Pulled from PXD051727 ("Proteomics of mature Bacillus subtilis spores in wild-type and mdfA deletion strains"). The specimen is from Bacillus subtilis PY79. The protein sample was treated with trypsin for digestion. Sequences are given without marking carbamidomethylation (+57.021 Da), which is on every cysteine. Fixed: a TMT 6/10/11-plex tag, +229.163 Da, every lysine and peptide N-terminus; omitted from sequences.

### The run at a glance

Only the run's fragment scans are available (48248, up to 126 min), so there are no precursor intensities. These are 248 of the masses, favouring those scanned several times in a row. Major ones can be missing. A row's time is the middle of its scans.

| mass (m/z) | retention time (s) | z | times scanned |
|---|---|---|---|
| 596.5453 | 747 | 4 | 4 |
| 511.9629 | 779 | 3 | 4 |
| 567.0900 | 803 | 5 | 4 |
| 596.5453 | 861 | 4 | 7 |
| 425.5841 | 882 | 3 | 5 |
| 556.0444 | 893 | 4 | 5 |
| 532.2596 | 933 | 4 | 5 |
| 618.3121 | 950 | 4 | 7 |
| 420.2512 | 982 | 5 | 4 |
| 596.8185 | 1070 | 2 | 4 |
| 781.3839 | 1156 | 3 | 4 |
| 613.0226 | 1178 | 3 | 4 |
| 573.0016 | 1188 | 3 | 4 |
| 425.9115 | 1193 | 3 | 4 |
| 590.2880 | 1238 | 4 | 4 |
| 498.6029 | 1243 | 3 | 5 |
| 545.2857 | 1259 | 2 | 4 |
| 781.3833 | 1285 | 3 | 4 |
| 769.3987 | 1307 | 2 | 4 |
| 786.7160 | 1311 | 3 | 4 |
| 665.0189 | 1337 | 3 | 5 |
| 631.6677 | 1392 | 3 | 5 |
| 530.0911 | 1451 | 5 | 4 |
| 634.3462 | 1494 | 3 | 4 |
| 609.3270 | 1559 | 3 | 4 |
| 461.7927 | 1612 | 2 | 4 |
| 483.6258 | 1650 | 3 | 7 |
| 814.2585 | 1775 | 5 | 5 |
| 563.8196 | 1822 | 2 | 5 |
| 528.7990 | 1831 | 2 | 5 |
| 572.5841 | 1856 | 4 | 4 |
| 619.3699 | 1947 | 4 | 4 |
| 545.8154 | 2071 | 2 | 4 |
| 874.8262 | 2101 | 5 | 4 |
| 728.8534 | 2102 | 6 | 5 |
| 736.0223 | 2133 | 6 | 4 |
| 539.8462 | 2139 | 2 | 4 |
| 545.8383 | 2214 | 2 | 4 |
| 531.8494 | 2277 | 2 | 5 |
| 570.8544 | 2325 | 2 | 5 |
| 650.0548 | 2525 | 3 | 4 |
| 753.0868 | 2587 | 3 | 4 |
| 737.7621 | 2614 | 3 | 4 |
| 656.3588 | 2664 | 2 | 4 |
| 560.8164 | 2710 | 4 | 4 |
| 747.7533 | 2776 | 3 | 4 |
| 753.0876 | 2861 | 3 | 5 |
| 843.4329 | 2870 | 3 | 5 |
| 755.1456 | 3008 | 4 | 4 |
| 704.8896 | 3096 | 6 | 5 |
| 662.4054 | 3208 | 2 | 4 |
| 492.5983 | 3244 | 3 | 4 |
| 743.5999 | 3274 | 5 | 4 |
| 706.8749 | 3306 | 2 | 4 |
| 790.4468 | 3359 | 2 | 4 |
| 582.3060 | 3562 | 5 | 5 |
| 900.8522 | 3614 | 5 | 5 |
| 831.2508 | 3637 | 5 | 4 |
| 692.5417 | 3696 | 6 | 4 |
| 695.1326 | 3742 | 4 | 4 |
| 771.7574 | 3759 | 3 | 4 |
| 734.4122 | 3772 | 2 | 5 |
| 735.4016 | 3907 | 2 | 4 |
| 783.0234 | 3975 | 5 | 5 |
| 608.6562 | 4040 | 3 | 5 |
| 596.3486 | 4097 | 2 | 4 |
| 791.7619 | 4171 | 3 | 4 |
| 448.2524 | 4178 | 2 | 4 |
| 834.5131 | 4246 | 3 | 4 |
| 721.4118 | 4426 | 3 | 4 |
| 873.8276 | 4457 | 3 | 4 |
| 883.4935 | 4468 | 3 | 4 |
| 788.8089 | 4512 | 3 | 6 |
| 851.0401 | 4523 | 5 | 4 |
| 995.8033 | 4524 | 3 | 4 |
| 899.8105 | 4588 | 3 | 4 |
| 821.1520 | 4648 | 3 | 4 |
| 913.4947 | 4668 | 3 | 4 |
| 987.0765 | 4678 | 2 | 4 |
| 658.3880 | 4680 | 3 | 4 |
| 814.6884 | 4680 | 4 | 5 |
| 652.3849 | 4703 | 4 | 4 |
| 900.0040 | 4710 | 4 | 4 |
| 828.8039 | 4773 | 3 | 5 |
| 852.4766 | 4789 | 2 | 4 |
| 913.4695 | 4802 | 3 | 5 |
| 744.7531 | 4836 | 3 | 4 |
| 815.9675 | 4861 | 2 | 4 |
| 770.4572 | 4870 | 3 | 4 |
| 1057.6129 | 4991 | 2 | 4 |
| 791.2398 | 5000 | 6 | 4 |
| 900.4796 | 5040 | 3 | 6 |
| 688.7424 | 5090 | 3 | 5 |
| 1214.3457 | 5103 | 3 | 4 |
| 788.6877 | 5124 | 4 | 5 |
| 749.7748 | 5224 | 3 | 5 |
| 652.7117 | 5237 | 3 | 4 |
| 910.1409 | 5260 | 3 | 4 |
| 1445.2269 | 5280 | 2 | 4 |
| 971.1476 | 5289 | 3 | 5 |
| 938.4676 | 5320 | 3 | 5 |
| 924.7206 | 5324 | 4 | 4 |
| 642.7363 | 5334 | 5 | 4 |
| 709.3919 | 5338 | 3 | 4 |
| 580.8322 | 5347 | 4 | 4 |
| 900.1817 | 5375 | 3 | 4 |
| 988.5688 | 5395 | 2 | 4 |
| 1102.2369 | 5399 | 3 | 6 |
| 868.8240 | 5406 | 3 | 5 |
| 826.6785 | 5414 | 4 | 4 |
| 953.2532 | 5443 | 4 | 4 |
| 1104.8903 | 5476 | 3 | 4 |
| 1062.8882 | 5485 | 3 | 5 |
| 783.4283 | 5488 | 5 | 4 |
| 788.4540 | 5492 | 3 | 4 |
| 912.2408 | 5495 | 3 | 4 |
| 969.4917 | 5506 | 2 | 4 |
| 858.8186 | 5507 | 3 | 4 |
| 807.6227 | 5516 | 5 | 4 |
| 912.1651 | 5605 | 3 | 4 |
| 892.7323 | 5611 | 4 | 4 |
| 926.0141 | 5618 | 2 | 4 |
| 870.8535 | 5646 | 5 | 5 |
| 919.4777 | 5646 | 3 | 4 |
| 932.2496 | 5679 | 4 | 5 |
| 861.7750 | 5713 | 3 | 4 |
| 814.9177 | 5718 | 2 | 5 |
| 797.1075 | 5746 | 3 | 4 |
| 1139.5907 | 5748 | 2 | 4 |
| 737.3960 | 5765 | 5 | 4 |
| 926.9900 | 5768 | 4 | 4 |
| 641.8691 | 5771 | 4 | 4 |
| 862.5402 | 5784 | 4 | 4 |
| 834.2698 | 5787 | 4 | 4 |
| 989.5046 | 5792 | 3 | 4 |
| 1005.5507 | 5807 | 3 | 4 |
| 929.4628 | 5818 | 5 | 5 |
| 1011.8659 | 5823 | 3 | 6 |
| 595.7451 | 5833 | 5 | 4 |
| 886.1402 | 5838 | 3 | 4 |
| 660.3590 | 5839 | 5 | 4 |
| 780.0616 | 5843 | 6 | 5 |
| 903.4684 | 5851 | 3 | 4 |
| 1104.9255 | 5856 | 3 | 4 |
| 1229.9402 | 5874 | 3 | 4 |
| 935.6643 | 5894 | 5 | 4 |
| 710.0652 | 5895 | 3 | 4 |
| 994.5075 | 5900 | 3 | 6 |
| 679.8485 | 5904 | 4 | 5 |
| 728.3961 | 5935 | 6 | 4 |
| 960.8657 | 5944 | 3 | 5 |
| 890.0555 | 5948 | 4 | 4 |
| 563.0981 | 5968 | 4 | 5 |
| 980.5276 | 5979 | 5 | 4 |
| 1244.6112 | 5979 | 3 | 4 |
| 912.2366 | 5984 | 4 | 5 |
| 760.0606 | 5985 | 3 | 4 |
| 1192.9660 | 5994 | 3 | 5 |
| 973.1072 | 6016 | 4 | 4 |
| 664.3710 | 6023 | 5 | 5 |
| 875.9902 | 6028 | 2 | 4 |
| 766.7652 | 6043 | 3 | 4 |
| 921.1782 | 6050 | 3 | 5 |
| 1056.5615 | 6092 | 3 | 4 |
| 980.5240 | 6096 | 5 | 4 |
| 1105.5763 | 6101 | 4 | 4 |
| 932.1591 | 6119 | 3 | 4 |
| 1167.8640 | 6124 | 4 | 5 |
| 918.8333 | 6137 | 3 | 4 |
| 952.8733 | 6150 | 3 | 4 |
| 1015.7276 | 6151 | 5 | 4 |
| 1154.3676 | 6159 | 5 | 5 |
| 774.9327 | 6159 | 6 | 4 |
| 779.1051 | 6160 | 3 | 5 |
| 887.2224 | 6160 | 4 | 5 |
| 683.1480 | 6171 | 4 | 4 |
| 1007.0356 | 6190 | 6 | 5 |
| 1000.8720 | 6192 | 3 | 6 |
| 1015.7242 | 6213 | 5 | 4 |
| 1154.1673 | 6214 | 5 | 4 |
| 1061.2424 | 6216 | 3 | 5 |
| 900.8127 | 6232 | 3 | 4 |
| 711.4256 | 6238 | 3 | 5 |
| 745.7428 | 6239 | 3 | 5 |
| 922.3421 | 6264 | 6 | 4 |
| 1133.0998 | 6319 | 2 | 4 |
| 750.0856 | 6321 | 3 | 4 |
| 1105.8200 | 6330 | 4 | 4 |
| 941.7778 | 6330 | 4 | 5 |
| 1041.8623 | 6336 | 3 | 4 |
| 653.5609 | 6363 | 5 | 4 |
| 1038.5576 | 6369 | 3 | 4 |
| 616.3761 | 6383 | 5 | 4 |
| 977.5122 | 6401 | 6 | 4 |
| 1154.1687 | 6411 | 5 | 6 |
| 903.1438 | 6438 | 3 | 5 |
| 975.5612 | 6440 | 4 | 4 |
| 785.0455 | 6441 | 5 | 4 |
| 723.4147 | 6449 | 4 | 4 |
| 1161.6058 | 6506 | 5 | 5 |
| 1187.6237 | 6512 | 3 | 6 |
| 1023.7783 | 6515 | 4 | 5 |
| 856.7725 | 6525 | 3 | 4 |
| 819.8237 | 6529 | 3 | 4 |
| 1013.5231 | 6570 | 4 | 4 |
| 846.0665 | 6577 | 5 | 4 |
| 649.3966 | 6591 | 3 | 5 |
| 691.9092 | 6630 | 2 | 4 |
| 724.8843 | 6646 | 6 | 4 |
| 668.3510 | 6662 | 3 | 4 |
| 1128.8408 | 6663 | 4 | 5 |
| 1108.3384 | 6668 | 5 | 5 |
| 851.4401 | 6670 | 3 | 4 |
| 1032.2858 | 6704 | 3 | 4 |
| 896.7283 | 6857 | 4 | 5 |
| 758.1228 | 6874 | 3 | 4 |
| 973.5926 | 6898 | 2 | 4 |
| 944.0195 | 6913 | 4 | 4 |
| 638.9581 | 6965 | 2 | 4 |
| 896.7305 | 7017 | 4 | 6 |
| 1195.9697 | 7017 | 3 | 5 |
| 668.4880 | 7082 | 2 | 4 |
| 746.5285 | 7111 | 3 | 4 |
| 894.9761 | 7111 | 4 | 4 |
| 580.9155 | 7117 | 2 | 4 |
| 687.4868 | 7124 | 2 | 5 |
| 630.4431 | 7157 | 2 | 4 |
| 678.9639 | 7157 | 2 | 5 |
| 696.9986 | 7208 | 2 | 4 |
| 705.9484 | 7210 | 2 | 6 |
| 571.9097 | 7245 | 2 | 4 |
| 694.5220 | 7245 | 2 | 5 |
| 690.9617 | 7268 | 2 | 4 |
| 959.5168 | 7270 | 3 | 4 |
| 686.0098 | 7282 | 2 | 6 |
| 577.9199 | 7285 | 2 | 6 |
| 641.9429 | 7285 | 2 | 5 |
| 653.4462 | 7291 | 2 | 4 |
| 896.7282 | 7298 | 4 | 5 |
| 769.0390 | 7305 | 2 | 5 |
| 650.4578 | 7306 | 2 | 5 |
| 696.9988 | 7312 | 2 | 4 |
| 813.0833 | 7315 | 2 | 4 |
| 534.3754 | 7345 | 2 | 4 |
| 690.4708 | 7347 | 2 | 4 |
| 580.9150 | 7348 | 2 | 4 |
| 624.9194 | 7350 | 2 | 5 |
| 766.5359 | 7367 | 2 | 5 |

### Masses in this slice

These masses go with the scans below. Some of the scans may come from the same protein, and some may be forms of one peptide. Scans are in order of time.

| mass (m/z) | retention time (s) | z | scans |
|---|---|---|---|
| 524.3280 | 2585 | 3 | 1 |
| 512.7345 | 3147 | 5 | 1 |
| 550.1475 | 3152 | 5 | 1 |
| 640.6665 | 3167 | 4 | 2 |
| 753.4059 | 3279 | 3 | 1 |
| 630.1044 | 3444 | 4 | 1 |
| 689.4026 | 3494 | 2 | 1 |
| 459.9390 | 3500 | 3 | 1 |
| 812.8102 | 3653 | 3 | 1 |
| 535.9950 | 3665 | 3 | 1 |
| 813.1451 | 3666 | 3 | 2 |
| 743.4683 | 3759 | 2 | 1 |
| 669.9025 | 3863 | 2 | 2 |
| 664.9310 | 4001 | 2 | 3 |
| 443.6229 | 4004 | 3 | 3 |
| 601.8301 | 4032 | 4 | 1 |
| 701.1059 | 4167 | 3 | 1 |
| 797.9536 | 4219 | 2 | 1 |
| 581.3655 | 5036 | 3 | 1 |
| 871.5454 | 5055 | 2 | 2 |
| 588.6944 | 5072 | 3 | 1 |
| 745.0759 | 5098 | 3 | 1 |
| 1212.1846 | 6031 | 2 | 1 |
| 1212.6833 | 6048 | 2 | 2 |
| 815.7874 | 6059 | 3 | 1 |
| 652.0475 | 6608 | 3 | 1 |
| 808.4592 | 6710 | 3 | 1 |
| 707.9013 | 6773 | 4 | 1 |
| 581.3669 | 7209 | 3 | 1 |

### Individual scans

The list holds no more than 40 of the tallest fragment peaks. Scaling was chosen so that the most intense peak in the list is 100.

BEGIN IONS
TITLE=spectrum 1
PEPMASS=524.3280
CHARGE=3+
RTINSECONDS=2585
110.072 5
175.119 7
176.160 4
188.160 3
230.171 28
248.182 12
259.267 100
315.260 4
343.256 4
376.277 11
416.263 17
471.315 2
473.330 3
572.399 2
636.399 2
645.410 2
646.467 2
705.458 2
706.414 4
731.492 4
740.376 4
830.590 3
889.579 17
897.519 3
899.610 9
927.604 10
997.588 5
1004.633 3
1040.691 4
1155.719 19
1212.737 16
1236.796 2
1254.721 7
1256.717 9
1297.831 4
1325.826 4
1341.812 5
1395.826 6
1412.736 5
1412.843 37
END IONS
Rank 1: SVDLELPIVK, probability 0.80
Source protein: Sortase A LPXTG specific (B4122_4760, A0AAP1H5T6), if the peptide is right
Explained peaks: 230.171 is tag ion, 376.277 is y(1), 416.263 is b(2), 927.604 is y(6), 1040.691 is y(7), 1155.719 is y(8), 1236.796 is y(9)-H2O

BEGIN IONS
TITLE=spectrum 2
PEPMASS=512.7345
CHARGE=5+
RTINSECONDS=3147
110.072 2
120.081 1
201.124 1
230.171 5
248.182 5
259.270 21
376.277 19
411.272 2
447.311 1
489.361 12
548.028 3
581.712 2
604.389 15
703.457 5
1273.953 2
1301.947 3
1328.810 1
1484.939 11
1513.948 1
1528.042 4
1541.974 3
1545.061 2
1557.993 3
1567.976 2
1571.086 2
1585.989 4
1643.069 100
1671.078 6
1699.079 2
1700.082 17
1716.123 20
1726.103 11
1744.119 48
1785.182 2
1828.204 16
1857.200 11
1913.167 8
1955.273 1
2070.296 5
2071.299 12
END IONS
Rank 1: KKKPEDTIVDIK, probability 0.99
Source protein: Protein AroA(G) (aroA, P39912)
Explained peaks: 230.171 is tag ion, 376.277 is y(1), 489.361 is y(2), 604.389 is y(3), 703.457 is y(4), 1273.953 is a(3), 1301.947 is b(3), 1528.042 is b(5), 1643.069 is b(6), 1716.123 is a(7), 1726.103 is b(7)-H2O, 1744.119 is b(7), 1857.200 is b(8), 2071.299 is b(10)

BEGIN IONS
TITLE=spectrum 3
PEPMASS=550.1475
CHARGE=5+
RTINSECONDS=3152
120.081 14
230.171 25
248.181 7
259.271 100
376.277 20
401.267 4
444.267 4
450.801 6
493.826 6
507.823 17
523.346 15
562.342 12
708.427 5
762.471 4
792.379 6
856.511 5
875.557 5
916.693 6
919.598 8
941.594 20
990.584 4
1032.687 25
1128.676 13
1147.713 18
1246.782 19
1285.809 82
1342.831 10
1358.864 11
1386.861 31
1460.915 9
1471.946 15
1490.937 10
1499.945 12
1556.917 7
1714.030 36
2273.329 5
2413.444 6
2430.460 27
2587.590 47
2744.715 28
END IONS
Rank 1: KKPEDTIVDIKGEK at M+1, probability 0.99
Source protein: Protein AroA(G) (aroA, P39912)
Explained peaks: 230.171 is tag ion, 376.277 is y(1), 562.342 is y(3), 916.693 is a(2), 919.598 is y(4), 1032.687 is y(5), 1147.713 is y(6), 1246.782 is y(7), 1285.809 is b(5), 1342.831 is y(8)-NH3, 1358.864 is a(6), 1386.861 is b(6), 1460.915 is y(9), 1471.946 is a(7), 1499.945 is b(7), 1714.030 is b(9)

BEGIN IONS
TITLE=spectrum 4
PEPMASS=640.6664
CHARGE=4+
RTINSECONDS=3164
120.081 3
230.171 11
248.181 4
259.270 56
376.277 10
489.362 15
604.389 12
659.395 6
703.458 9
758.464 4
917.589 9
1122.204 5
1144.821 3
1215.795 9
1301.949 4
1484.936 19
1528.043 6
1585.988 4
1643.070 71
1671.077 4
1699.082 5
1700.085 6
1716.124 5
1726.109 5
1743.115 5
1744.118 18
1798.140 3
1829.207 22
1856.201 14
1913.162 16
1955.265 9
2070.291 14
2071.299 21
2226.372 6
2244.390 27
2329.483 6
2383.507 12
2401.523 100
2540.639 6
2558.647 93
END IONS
The same neutral mass as scan 2, at another charge and at about the same time. Shared peaks include that scan's b(5), b(6), b(7), b(10), y(1), y(2), y(3) and y(4).
Rank 1: KKKPEDTIVDIK, probability 0.99
Source protein: Protein AroA(G) (aroA, P39912)
Explained peaks: 230.171 is tag ion, 376.277 is y(1), 489.362 is y(2), 604.389 is y(3), 703.458 is y(4), 917.589 is y(6), 1301.949 is b(3), 1528.043 is b(5), 1643.070 is b(6), 1716.124 is a(7), 1726.109 is b(7)-H2O, 1744.118 is b(7), 2071.299 is b(10)

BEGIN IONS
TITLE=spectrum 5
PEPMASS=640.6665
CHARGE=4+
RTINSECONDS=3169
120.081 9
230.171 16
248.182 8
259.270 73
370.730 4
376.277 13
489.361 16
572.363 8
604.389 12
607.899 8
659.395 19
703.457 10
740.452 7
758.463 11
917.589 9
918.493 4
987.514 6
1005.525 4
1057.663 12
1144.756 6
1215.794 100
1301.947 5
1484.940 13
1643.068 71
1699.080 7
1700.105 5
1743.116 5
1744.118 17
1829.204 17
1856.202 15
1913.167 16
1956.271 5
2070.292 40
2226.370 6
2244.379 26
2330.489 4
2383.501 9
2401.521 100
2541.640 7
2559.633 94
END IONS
The same precursor as scan 4 and at about the same time. The peaks in common include that scan's b(3), b(6), b(7), y(1), y(2), y(3), y(4) and y(6).
Rank 1: KKKPEDTIVDIK, probability 0.99
Source protein: Protein AroA(G) (aroA, P39912)
Explained peaks: 230.171 is tag ion, 376.277 is y(1), 489.361 is y(2), 604.389 is y(3), 703.457 is y(4), 917.589 is y(6), 1301.947 is b(3), 1643.068 is b(6), 1744.118 is b(7), 1956.271 is b(9)

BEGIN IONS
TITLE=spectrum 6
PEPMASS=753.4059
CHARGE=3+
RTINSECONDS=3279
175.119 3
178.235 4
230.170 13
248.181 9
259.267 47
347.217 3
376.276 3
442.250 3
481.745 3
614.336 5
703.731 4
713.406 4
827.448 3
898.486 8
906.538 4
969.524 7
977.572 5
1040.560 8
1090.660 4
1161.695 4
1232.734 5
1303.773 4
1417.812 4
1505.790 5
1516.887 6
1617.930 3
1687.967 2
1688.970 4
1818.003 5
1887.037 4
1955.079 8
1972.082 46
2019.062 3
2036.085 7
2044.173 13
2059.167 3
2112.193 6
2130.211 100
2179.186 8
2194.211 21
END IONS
Rank 1: M(+15.99)EATVNAAALAQM(+15.99)YKR, probability 0.60
Source protein: Probable phosphate butyryltransferase (yqiS, P54530), if the peptide is right
Explained peaks: 175.119 is y(1), 230.170 is tag ion, 442.250 is b(2)-CH4SO, 614.336 is b(4)-CH4SO, 713.406 is b(5)-CH4SO, 827.448 is b(6)-CH4SO, 898.486 is b(7)-CH4SO, 906.538 is y(5)-CH4SO, 969.524 is b(8)-CH4SO, 977.572 is y(6)-CH4SO, 1040.560 is b(9)-CH4SO, 1090.660 is y(7)-CH4SO, 1161.695 is y(8)-CH4SO, 1232.734 is y(9)-CH4SO, 1303.773 is y(10)-CH4SO, 1417.812 is y(11)-CH4SO, 1516.887 is y(12)-CH4SO, 1617.930 is y(13)-CH4SO, 1688.970 is y(14)-CH4SO, 1818.003 is y(15)-CH4SO

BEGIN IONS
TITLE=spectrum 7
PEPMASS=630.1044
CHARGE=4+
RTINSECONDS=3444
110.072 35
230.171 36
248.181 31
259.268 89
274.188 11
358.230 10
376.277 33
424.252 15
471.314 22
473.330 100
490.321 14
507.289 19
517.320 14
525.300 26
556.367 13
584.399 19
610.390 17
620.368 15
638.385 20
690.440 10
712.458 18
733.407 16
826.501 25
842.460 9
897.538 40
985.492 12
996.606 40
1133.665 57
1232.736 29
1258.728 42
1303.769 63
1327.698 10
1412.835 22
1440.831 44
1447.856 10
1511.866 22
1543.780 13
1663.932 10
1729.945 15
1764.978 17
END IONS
Rank 1: QILQNAVHVAHAVGNNM(+15.99)PK at M+2, probability 0.75; alternatively QILQNAVHVAHAVGNN(+0.98)M(+15.99)PK at M+1, probability 0.15; alternatively QILQNAVHVAHAVGN(+0.98)NM(+15.99)PK at M+1, probability 0.10
The extra dalton could be deamidation or an isotope peak.
Source protein: Probable phosphate butyryltransferase (yqiS, P54530)
Explained peaks under the best match: 110.072 is H immonium, 230.171 is tag ion, 358.230 is b(1), 376.277 is y(1), 471.314 is b(2), 473.330 is y(2), 556.367 is y(3)-CH4SO, 584.399 is b(3), 620.368 is y(3), 712.458 is b(4), 826.501 is b(5), 897.538 is b(6), 996.606 is b(7), 1133.665 is b(8), 1232.736 is b(9), 1303.769 is b(10), 1412.835 is a(11), 1440.831 is b(11), 1511.866 is b(12), 1764.978 is b(15)-NH3

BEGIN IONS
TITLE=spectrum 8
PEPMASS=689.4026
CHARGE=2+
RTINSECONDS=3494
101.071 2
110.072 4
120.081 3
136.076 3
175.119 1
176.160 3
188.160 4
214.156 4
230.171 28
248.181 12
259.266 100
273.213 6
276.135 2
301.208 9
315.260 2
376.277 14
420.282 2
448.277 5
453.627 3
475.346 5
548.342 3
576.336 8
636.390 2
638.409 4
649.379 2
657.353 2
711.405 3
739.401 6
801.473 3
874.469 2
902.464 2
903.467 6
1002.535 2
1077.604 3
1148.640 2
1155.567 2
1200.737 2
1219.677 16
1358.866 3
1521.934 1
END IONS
Rank 1: AFQYYVK at M+1, probability 0.99
Source protein: Endolytic murein transglycosylase (mltG, O34758)
Explained peaks: 101.071 is Q immonium, 120.081 is F immonium, 136.076 is Y immonium, 230.171 is tag ion, 273.213 is a(1), 301.208 is b(1), 376.277 is y(1), 420.282 is a(2), 448.277 is b(2), 475.346 is y(2), 548.342 is a(3), 576.336 is b(3), 638.409 is y(3), 711.405 is a(4), 739.401 is b(4), 801.473 is y(4), 874.469 is a(5), 902.464 is b(5), 903.467 is b(5) M+1

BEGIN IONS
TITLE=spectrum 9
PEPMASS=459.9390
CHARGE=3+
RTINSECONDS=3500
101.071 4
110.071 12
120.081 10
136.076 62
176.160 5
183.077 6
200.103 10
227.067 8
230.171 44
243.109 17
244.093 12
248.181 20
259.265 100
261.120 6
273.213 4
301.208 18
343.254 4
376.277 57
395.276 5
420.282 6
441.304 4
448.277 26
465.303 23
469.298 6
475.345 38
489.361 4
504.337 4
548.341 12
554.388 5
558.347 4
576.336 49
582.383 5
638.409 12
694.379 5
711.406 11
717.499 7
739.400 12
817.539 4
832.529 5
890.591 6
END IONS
Rank 1: AFQYYVK at M+1, probability 0.99
Source protein: Endolytic murein transglycosylase (mltG, O34758)
Explained peaks: 101.071 is Q immonium, 120.081 is F immonium, 136.076 is Y immonium, 230.171 is tag ion, 273.213 is a(1), 301.208 is b(1), 376.277 is y(1), 420.282 is a(2), 448.277 is b(2), 475.345 is y(2), 548.341 is a(3), 576.336 is b(3), 638.409 is y(3), 711.406 is a(4), 739.400 is b(4)

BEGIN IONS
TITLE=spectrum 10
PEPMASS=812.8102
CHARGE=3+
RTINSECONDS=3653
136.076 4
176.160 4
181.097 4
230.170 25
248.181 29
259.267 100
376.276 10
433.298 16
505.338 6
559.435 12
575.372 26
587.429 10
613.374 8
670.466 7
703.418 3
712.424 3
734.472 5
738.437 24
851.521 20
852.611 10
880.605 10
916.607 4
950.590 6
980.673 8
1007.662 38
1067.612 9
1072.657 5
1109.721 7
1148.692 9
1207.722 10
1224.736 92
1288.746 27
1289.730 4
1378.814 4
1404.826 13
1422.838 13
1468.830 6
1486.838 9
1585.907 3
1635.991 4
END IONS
Rank 1: KM(+15.99)PLQTDPTVLYAAGK, probability 0.99
Source protein: Endolytic murein transglycosylase (mltG, O34758)
Explained peaks: 136.076 is Y immonium, 230.170 is tag ion, 376.276 is y(1), 433.298 is y(2), 559.435 is a(1), 575.372 is y(4), 587.429 is b(1), 670.466 is b(2)-CH4SO, 734.472 is b(2), 738.437 is y(5), 851.521 is y(6), 880.605 is b(4)-CH4SO, 950.590 is y(7), 1072.657 is b(5), 1148.692 is y(9), 1224.736 is b(7)-CH4SO, 1288.746 is b(7), 1422.838 is b(9)-CH4SO, 1468.830 is b(9)-H2O, 1486.838 is b(9), 1585.907 is b(10)

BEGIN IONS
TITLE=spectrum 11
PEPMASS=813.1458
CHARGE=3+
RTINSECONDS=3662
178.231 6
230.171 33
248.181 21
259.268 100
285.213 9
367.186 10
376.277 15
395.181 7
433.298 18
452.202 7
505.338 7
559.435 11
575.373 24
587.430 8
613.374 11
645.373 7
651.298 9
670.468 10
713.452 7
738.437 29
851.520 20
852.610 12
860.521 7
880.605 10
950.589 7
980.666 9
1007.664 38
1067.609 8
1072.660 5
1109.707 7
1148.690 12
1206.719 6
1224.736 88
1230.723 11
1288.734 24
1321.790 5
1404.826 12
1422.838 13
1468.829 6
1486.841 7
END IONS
Rank 1: KM(+15.99)PLQTDPTVLYAAGK at M+1, probability 0.98
Source protein: Endolytic murein transglycosylase (mltG, O34758)
Explained peaks: 230.171 is tag ion, 376.277 is y(1), 433.298 is y(2), 559.435 is a(1), 575.373 is y(4), 587.430 is b(1), 670.468 is b(2)-CH4SO, 738.437 is y(5), 851.520 is y(6), 880.605 is b(4)-CH4SO, 950.589 is y(7), 1072.660 is b(5), 1109.707 is b(6)-CH4SO, 1148.690 is y(9), 1224.736 is b(7)-CH4SO, 1288.734 is b(7), 1321.790 is b(8)-CH4SO, 1422.838 is b(9)-CH4SO, 1468.829 is b(9)-H2O, 1486.841 is b(9)

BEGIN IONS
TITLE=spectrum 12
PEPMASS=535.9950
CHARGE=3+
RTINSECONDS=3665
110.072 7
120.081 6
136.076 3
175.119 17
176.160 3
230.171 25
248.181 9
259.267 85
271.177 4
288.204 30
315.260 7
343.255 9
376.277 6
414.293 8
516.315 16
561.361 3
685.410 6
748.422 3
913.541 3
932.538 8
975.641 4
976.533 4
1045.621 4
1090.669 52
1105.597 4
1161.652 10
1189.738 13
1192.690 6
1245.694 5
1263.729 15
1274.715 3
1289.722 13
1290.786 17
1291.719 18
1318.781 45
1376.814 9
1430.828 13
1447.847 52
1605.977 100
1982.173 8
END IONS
Rank 1: LAFGKDVEIR, probability 0.99
Source protein: Oligoribonuclease NrnB (nrnB, O31824)
Explained peaks: 120.081 is F immonium, 175.119 is y(1), 230.171 is tag ion, 271.177 is y(2)-NH3, 288.204 is y(2), 315.260 is a(1), 343.255 is b(1), 414.293 is b(2), 516.315 is y(4), 561.361 is b(3), 975.641 is b(5), 1045.621 is y(7), 1090.669 is b(6), 1189.738 is b(7), 1192.690 is y(8), 1263.729 is y(9), 1290.786 is a(8), 1318.781 is b(8), 1605.977 is precursor

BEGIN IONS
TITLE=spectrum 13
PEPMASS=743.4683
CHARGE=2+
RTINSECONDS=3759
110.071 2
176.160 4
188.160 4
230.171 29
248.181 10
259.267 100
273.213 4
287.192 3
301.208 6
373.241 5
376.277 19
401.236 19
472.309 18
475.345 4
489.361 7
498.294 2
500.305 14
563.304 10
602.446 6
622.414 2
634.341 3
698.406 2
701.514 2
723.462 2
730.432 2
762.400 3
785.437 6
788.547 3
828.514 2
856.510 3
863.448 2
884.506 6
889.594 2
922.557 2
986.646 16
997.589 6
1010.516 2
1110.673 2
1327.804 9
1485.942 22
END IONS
Rank 1: GNVPTSVLLK, probability 0.90
Source protein: Probable phosphate butyryltransferase (yqiS, P54530)
Explained peaks: 230.171 is tag ion, 287.192 is b(1), 373.241 is a(2), 376.277 is y(1), 401.236 is b(2), 472.309 is a(3), 489.361 is y(2), 498.294 is internal-PTSVL, 500.305 is b(3), 602.446 is y(3), 698.406 is b(5), 701.514 is y(4), 785.437 is b(6), 788.547 is y(5), 856.510 is a(7), 884.506 is b(7), 889.594 is y(6), 986.646 is y(7), 997.589 is b(8), 1110.673 is b(9), 1485.942 is precursor
Further peaks fit a co-eluting peptide: AFDAQTFVK [z=2] - 475.345 is y(2), 563.304 is b(3), 622.414 is y(3), 634.341 is b(4), 723.462 is y(4), 762.400 is b(5), 863.448 is b(6), 922.557 is y(6), 1010.516 is b(7)

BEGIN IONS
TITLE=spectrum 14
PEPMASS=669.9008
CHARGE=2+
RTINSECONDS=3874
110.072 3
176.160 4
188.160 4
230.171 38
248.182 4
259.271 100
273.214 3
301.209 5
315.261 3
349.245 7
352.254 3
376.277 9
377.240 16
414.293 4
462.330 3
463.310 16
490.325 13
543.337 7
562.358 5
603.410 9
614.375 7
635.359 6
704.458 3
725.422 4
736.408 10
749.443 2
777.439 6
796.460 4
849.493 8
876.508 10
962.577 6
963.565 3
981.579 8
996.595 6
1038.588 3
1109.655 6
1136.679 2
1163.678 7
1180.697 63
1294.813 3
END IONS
Rank 1: FLLTGDSK, probability 0.90
Source protein: Probable phosphate butyryltransferase (yqiS, P54530)
Explained peaks: 230.171 is tag ion, 349.245 is a(1), 376.277 is y(1), 377.240 is b(1), 462.330 is a(2), 463.310 is y(2), 490.325 is b(2), 603.410 is b(3), 635.359 is y(4), 704.458 is b(4), 736.408 is y(5), 849.493 is y(6), 876.508 is b(6), 962.577 is y(7)

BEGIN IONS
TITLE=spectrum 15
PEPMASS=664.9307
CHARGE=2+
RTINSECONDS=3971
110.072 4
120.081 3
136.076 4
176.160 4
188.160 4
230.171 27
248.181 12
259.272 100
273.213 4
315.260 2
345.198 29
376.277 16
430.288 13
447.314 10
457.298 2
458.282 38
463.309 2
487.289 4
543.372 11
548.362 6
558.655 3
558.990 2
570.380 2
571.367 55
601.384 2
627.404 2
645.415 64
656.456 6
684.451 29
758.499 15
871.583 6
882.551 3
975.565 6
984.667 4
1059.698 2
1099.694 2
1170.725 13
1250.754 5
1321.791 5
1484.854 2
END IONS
Rank 1: DLLLPTAK, probability 0.99
Source protein: Protein AroA(G) (aroA, P39912)
Explained peaks: 230.171 is tag ion, 345.198 is b(1), 376.277 is y(1), 430.288 is a(2), 447.314 is y(2), 458.282 is b(2), 543.372 is a(3), 548.362 is y(3), 571.367 is b(3), 627.404 is y(4)-H2O, 645.415 is y(4), 656.456 is a(4), 684.451 is b(4), 758.499 is y(5), 871.583 is y(6), 882.551 is b(6), 984.667 is y(7)

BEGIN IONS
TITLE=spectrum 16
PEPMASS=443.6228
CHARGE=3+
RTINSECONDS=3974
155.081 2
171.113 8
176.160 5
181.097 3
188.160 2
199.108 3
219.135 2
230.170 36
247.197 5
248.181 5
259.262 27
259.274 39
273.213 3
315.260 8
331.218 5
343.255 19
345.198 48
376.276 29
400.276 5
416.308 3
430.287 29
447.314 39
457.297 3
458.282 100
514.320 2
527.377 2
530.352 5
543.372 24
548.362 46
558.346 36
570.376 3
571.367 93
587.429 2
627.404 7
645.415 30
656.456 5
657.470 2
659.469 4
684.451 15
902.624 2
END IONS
The same neutral mass as scan 15, in a different charge state and at about the same time. Recurring here: that scan's b(1), b(2), b(3), b(4), y(1), y(2), y(3) and y(4).
Rank 1: DLLLPTAK, probability 0.99
Source protein: Protein AroA(G) (aroA, P39912)
Explained peaks: 171.113 is internal-PT-CO, 181.097 is internal-PT-H2O, 199.108 is internal-PT, 230.170 is tag ion, 345.198 is b(1), 376.276 is y(1), 430.287 is a(2), 447.314 is y(2), 458.282 is b(2), 530.352 is y(3)-H2O, 543.372 is a(3), 548.362 is y(3), 571.367 is b(3), 627.404 is y(4)-H2O, 645.415 is y(4), 656.456 is a(4), 684.451 is b(4)

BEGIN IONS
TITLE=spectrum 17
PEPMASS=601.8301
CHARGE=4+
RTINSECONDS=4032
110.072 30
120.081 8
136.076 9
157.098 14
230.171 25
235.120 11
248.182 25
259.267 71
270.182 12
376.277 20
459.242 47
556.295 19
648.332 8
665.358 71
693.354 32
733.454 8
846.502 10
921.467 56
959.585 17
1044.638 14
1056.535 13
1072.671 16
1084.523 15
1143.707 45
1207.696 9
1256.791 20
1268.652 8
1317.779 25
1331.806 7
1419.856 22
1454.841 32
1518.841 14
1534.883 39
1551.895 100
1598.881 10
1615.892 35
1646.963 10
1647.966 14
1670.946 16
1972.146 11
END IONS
Rank 1: DNPHLDYIAILSM(+15.99)GSKR, probability 0.99
Source protein: Oligoribonuclease NrnB (nrnB, O31824)
Explained peaks: 110.072 is H immonium, 136.076 is Y immonium, 230.171 is tag ion, 459.242 is b(2), 556.295 is b(3), 665.358 is a(4), 693.354 is b(4), 846.502 is y(6)-CH4SO, 921.467 is b(6), 959.585 is y(7)-CH4SO, 1056.535 is a(7), 1072.671 is y(8)-CH4SO, 1084.523 is b(7), 1143.707 is y(9)-CH4SO, 1256.791 is y(10)-CH4SO, 1268.652 is b(9), 1419.856 is y(11)-CH4SO, 1534.883 is y(12)-CH4SO, 1598.881 is y(12), 1647.966 is y(13)-CH4SO

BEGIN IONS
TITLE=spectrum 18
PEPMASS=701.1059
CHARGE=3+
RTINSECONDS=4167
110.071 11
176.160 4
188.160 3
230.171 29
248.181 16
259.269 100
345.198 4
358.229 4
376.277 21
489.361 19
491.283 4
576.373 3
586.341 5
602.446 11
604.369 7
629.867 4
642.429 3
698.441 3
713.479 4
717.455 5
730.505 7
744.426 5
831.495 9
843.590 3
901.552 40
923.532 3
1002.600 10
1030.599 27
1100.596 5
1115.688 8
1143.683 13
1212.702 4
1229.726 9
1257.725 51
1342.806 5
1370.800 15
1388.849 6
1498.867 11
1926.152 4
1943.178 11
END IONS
Rank 1: QKADELNLQILK at M+1, probability 0.99
Source protein: Protein AroA(G) (aroA, P39912)
Explained peaks: 230.171 is tag ion, 358.229 is b(1), 376.277 is y(1), 489.361 is y(2), 602.446 is y(3), 713.479 is y(4)-NH3, 730.505 is y(4), 843.590 is y(5), 901.552 is b(4), 1002.600 is a(5), 1030.599 is b(5), 1115.688 is a(6), 1143.683 is b(6), 1229.726 is a(7), 1257.725 is b(7), 1342.806 is a(8), 1370.800 is b(8), 1498.867 is b(9)

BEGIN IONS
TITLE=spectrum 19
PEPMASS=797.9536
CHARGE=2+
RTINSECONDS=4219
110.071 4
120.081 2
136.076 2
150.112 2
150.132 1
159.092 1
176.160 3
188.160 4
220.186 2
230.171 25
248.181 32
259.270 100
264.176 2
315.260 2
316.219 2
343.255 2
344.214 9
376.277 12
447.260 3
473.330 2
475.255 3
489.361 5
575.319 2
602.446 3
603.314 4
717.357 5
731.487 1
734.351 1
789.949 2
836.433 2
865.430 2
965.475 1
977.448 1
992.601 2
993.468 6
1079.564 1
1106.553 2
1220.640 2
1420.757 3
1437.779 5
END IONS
Rank 1: NMQNFELLK, probability 0.99
Source protein: Protein AroA(G) (aroA, P39912)
Explained peaks: 120.081 is F immonium, 230.171 is tag ion, 316.219 is a(1), 344.214 is b(1), 376.277 is y(1), 447.260 is a(2), 475.255 is b(2), 489.361 is y(2), 575.319 is a(3), 602.446 is y(3), 603.314 is b(3), 717.357 is b(4), 731.487 is y(4), 965.475 is a(6), 992.601 is y(6), 993.468 is b(6), 1106.553 is b(7)

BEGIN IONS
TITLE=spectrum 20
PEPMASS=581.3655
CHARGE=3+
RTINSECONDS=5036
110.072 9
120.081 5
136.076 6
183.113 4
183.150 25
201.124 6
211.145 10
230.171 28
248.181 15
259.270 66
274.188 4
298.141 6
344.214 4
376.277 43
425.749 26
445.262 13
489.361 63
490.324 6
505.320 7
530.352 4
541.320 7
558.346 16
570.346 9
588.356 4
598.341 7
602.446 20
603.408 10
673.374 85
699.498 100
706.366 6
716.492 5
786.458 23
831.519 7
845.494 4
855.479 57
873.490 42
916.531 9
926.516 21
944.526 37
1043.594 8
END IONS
Rank 1: NTLDISAVPILK, probability 0.99
Source protein: Protein AroA(G) (aroA, P39912)
Explained peaks: 183.113 is internal-IS-H2O, 183.150 is internal-PI-CO, 201.124 is internal-IS, 211.145 is internal-PI, 230.171 is tag ion, 344.214 is b(1), 376.277 is y(1), 445.262 is b(2), 489.361 is y(2), 530.352 is a(3), 541.320 is b(3)-NH3, 558.346 is b(3), 602.446 is y(3), 673.374 is b(4), 699.498 is y(4), 786.458 is b(5), 845.494 is a(6), 855.479 is b(6)-H2O, 873.490 is b(6), 916.531 is a(7), 926.516 is b(7)-H2O, 944.526 is b(7), 1043.594 is b(8)

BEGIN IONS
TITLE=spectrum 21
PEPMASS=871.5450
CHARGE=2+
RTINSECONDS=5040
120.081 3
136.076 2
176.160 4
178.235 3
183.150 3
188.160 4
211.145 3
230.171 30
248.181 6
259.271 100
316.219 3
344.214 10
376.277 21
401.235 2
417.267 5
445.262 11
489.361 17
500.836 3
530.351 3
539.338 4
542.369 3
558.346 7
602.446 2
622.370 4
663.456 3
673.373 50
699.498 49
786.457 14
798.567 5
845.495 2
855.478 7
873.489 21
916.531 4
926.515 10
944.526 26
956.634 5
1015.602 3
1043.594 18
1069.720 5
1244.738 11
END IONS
The same neutral mass as scan 20, at another charge and at about the same time. Recurring here: scan 20's b(5), b(6), b(7), b(8), y(1), y(2), y(3) and y(4).
Rank 1: NTLDISAVPILK, probability 0.99
Source protein: Protein AroA(G) (aroA, P39912)
Explained peaks: 183.150 is internal-PI-CO, 211.145 is internal-PI, 230.171 is tag ion, 316.219 is a(1), 344.214 is b(1), 376.277 is y(1), 417.267 is a(2), 445.262 is b(2), 489.361 is y(2), 530.351 is a(3), 558.346 is b(3), 602.446 is y(3), 673.373 is b(4), 699.498 is y(4), 786.457 is b(5), 798.567 is y(5), 845.495 is a(6), 855.478 is b(6)-H2O, 873.489 is b(6), 916.531 is a(7), 926.515 is b(7)-H2O, 944.526 is b(7), 956.634 is y(7), 1015.602 is a(8), 1043.594 is b(8), 1069.720 is y(8)

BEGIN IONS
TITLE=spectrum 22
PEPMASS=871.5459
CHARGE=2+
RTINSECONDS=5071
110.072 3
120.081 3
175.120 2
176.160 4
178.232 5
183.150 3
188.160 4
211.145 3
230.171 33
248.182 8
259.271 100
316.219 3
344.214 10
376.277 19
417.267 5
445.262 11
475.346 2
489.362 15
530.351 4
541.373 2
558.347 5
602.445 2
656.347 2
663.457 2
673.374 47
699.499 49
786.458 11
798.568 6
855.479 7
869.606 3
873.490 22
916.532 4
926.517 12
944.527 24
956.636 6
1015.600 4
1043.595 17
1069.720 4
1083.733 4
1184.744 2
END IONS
Same precursor as scan 21. The peaks in common include scan 21's b(8), y(1), y(2), y(3), y(4), y(5), y(7) and y(8).
Rank 1: NTLDISAVPILK, probability 0.99
Source protein: Protein AroA(G) (aroA, P39912)
Explained peaks: 183.150 is internal-PI-CO, 211.145 is internal-PI, 230.171 is tag ion, 316.219 is a(1), 344.214 is b(1), 376.277 is y(1), 417.267 is a(2), 445.262 is b(2), 489.362 is y(2), 530.351 is a(3), 558.347 is b(3), 602.445 is y(3), 656.347 is b(4)-NH3, 673.374 is b(4), 699.499 is y(4), 786.458 is b(5), 798.568 is y(5), 855.479 is b(6)-H2O, 869.606 is y(6), 873.490 is b(6), 916.532 is a(7), 926.517 is b(7)-H2O, 944.527 is b(7), 956.636 is y(7), 1015.600 is a(8), 1043.595 is b(8), 1069.720 is y(8), 1184.744 is y(9)

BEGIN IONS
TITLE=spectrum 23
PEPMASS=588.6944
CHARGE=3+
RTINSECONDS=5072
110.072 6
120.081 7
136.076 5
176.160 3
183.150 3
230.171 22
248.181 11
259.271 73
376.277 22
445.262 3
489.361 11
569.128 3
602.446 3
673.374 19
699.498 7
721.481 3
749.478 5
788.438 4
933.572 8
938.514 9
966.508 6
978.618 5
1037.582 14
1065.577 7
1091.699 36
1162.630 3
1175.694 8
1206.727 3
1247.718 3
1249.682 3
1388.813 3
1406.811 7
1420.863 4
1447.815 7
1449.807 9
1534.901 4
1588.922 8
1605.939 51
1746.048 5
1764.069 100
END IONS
Rank 1: no confident match

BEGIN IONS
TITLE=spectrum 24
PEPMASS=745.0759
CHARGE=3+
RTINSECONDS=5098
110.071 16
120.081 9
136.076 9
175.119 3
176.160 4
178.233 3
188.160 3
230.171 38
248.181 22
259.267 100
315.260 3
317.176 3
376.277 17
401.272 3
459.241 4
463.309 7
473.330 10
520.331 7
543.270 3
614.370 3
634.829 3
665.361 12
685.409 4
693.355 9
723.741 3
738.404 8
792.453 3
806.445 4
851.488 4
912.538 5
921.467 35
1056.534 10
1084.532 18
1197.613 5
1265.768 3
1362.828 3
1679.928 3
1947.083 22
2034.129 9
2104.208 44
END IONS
Rank 1: DNPHLDYIAILSMGSK at M+1, probability 0.99
Source protein: Oligoribonuclease NrnB (nrnB, O31824)
Explained peaks: 110.071 is H immonium, 136.076 is Y immonium, 230.171 is tag ion, 376.277 is y(1), 459.241 is b(2), 463.309 is y(2), 520.331 is y(3), 634.829 is b(9)++, 665.361 is a(4), 693.355 is b(4), 738.404 is y(5), 806.445 is b(5), 851.488 is y(6), 921.467 is b(6), 1056.534 is a(7), 1084.532 is b(7), 1197.613 is b(8)

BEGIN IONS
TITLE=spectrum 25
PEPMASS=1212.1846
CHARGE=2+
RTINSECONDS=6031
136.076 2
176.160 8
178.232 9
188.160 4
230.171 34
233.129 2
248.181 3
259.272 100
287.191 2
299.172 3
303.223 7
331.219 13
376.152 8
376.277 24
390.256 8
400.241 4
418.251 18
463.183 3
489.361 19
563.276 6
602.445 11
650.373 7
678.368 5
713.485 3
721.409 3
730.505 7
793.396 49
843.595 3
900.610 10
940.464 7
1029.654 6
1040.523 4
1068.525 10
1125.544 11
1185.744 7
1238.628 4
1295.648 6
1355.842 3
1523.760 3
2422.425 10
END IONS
Rank 1: TSPYDFQGLGVEGLQILK, probability 0.99
Source protein: Protein AroA(G) (aroA, P39912)
Explained peaks: 136.076 is Y immonium, 230.171 is tag ion, 299.172 is internal-QGL, 303.223 is a(1), 331.219 is b(1), 376.152 is internal-PYD, 376.277 is y(1), 390.256 is a(2), 400.241 is b(2)-H2O, 418.251 is b(2), 463.183 is internal-SPYD, 489.361 is y(2), 602.445 is y(3), 650.373 is a(4), 678.368 is b(4), 713.485 is y(4)-NH3, 730.505 is y(4), 793.396 is b(5), 843.595 is y(5), 900.610 is y(6), 940.464 is b(6), 1029.654 is y(7), 1040.523 is a(7), 1068.525 is b(7), 1125.544 is b(8), 1185.744 is y(9), 1238.628 is b(9), 1295.648 is b(10), 1355.842 is y(11), 1523.760 is b(12)

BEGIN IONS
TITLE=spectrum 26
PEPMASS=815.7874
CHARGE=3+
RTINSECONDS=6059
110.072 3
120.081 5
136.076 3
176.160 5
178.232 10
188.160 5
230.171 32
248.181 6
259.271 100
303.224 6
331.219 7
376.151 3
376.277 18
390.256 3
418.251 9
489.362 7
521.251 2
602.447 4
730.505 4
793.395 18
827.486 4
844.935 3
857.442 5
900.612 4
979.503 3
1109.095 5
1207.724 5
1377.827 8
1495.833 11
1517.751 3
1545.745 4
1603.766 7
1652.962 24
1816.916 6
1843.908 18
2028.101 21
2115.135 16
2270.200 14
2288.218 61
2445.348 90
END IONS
Relative to scan 25, the neutral mass is about 21.99 Da heavier. The peaks in common include that scan's b(1), b(2), b(5), y(1), y(2), y(3), y(4) and y(6). Shifted by that mass: that scan's b(12) to 1545.745, y(9) to 1207.724, y(11) to 1377.827.
Rank 1: TSPYDFQGLGVEGLQILK + a sodium ion in place of a proton (+21.982 Da) (site open), probability 0.90
Source protein: Protein AroA(G) (aroA, P39912)
Explained peaks: 120.081 is F immonium, 136.076 is Y immonium, 230.171 is tag ion, 303.224 is a(1), 331.219 is b(1), 376.151 is internal-PYD, 376.277 is y(1), 390.256 is a(2), 418.251 is b(2), 489.362 is y(2), 602.447 is y(3), 730.505 is y(4), 793.395 is b(5), 900.612 is y(6), 1207.724 is y(9), 1377.827 is y(11), 1517.751 is a(12), 1545.745 is b(12), 1652.962 is y(13), 1843.908 is b(15), 2028.101 is y(16), 2115.135 is y(17), 2445.348 is precursor

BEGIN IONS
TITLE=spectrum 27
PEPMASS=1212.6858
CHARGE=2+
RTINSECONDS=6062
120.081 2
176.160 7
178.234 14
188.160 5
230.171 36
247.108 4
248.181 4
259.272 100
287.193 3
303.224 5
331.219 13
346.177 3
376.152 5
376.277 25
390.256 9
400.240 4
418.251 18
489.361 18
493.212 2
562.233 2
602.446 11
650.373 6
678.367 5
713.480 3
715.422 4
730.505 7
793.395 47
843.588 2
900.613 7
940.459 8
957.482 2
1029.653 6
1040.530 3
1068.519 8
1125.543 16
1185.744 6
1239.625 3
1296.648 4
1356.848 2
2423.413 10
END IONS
Rank 1: TSPYDFQGLGVEGLQILK at M+1, probability 0.99
Source protein: Protein AroA(G) (aroA, P39912)
Explained peaks: 120.081 is F immonium, 230.171 is tag ion, 303.224 is a(1), 331.219 is b(1), 376.152 is internal-PYD, 376.277 is y(1), 390.256 is a(2), 400.240 is b(2)-H2O, 418.251 is b(2), 489.361 is y(2), 602.446 is y(3), 650.373 is a(4), 678.367 is b(4), 713.480 is y(4)-NH3, 730.505 is y(4), 793.395 is b(5), 843.588 is y(5), 900.613 is y(6), 940.459 is b(6), 1029.653 is y(7), 1040.530 is a(7), 1068.519 is b(7), 1125.543 is b(8), 1185.744 is y(9)

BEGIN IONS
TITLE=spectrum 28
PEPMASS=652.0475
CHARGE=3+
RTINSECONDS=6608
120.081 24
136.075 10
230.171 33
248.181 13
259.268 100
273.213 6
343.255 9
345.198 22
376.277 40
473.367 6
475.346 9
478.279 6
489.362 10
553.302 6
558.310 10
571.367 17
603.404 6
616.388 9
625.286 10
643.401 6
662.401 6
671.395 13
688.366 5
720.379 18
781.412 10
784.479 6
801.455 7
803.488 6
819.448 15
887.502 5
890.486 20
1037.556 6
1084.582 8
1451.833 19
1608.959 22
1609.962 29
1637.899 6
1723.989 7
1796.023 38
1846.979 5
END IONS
Rank 1: DEVFVAFLAENLK at M+1, probability 0.90
Source protein: Oligoribonuclease NrnB (nrnB, O31824)
Explained peaks: 120.081 is F immonium, 230.171 is tag ion, 345.198 is b(1), 376.277 is y(1), 489.362 is y(2), 603.404 is y(3), 720.379 is b(4), 803.488 is y(5), 819.448 is b(5), 890.486 is b(6), 1037.556 is b(7)

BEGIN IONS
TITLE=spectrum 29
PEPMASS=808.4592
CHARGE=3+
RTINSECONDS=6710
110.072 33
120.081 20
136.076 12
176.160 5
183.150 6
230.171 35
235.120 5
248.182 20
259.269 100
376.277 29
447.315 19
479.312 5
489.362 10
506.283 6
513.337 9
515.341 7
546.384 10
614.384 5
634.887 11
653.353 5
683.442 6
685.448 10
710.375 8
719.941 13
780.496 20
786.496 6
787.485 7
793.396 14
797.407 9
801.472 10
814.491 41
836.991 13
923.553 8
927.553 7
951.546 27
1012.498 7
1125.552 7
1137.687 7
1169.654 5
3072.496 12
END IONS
Same neutral mass as scan 25, at another charge, but 11 min later. Recurring here: that scan's b(5), b(8), y(1) and y(2).
Rank 1: TSPYDFQGLGVEGLQILK, probability 0.60
Source protein: Protein AroA(G) (aroA, P39912), if the peptide is right
Explained peaks: 120.081 is F immonium, 136.076 is Y immonium, 230.171 is tag ion, 376.277 is y(1), 489.362 is y(2), 793.396 is b(5), 1125.552 is b(8)

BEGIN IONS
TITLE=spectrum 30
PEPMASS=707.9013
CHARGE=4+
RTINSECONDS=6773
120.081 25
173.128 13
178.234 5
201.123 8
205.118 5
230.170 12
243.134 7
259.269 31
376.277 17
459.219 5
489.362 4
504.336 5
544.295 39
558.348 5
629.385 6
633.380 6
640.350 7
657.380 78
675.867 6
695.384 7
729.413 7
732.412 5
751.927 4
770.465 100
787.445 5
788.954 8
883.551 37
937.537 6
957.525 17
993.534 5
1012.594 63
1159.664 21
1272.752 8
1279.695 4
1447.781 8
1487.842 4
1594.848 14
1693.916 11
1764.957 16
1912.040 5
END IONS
Rank 1: NYAASLVRDEVFVAFLAENLK at M+1, probability 0.75
Source protein: Oligoribonuclease NrnB (nrnB, O31824), if the peptide is right
Explained peaks: 120.081 is F immonium, 230.170 is tag ion, 376.277 is y(1), 489.362 is y(2), 1447.781 is b(11), 1594.848 is b(12), 1693.916 is b(13), 1764.957 is b(14), 1912.040 is b(15)

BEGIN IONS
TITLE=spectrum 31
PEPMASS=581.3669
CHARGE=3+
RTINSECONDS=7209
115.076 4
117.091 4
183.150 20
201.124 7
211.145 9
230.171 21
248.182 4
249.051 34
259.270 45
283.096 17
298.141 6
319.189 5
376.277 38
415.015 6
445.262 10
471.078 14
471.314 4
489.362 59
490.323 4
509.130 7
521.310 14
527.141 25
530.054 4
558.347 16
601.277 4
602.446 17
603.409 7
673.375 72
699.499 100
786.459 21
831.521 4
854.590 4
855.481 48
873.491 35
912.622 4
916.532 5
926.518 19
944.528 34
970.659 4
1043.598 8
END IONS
Same neutral mass as scan 22, in a different charge state, but 36 min later. The peaks in common include scan 22's b(5), b(6), b(7), b(8), y(1), y(2), y(3) and y(4).
Rank 1: NTLDISAVPILK, probability 0.99
Source protein: Protein AroA(G) (aroA, P39912)
Explained peaks: 183.150 is internal-PI-CO, 201.124 is internal-IS, 211.145 is internal-PI, 230.171 is tag ion, 376.277 is y(1), 445.262 is b(2), 489.362 is y(2), 558.347 is b(3), 602.446 is y(3), 673.375 is b(4), 699.499 is y(4), 786.459 is b(5), 855.481 is b(6)-H2O, 873.491 is b(6), 916.532 is a(7), 926.518 is b(7)-H2O, 944.528 is b(7), 1043.598 is b(8)

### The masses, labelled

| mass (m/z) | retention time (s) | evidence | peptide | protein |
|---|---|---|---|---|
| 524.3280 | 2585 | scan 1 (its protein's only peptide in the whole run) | SVDLELPIVK (uncertain) | Sortase A LPXTG specific (A0AAP1H5T6), if the peptide is right (rests on one peptide) |
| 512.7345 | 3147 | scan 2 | KKKPEDTIVDIK | aroA |
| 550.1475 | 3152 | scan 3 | KKPEDTIVDIKGEK at M+1 | aroA |
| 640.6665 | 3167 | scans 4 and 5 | KKKPEDTIVDIK | aroA |
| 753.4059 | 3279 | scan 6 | M(+15.99)EATVNAAALAQM(+15.99)YKR (uncertain) | yqiS, if the peptide is right |
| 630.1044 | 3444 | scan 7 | QILQNAVHVAHAVGNNM(+15.99)PK at M+2 (uncertain) | yqiS |
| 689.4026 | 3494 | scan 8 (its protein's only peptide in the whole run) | AFQYYVK at M+1 | mltG (rests on one peptide) |
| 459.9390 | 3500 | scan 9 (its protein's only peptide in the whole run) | AFQYYVK at M+1 | mltG (rests on one peptide) |
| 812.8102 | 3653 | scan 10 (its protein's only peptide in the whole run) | KM(+15.99)PLQTDPTVLYAAGK | mltG (rests on one peptide) |
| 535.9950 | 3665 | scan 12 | LAFGKDVEIR | nrnB |
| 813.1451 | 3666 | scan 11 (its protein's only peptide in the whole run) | KM(+15.99)PLQTDPTVLYAAGK at M+1 | mltG (rests on one peptide) |
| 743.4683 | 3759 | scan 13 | GNVPTSVLLK | yqiS |
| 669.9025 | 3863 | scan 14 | FLLTGDSK | yqiS |
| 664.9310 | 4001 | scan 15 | DLLLPTAK | aroA |
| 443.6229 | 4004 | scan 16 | DLLLPTAK | aroA |
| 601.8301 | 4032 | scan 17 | DNPHLDYIAILSM(+15.99)GSKR | nrnB |
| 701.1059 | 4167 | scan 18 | QKADELNLQILK at M+1 | aroA |
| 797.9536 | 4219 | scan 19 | NMQNFELLK | aroA |
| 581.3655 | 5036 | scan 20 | NTLDISAVPILK | aroA |
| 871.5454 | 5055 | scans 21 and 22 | NTLDISAVPILK | aroA |
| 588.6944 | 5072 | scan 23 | unknown | - |
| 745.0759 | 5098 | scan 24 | DNPHLDYIAILSMGSK at M+1 | nrnB |
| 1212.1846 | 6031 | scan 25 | TSPYDFQGLGVEGLQILK | aroA |
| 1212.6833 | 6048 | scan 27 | TSPYDFQGLGVEGLQILK at M+1 | aroA |
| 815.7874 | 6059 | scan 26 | TSPYDFQGLGVEGLQILK plus a sodium ion in place of a proton (+21.982 Da), site not determined | aroA |
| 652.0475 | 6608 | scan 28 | DEVFVAFLAENLK at M+1 | nrnB |
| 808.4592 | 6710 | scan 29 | TSPYDFQGLGVEGLQILK (uncertain) | aroA, if the peptide is right |
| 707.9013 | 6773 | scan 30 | NYAASLVRDEVFVAFLAENLK at M+1 (uncertain) | nrnB, if the peptide is right |
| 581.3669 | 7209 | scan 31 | NTLDISAVPILK | aroA |

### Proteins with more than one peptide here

- Scans 2, 3, 4, 5, 15, 16, 18, 19, 20, 21, 22, 25, 26, 27 and 31: 7 peptides of Protein AroA(G) (aroA, P39912). These scans cover residues 11-22, 99-113, 158-175, 211-219, 272-283 and 302-309 of its 358 residues. Scan 29 may belong here too.
- Scans 7, 13 and 14: 3 peptides of Probable phosphate butyryltransferase (yqiS, P54530). These scans cover residues 43-50, 94-103 and 151-169 of its 299 residues. Scan 6 may belong here too.
- Scans 8, 9, 10 and 11: 2 peptides of Endolytic murein transglycosylase (mltG, O34758). These scans cover residues 78-84 and 263-278 of its 360 residues.
- Scans 12, 17, 24 and 28: 4 peptides of Oligoribonuclease NrnB (nrnB, O31824). These scans cover residues 21-30, 243-259 and 380-392 of its 399 residues. Scan 30 may belong here too.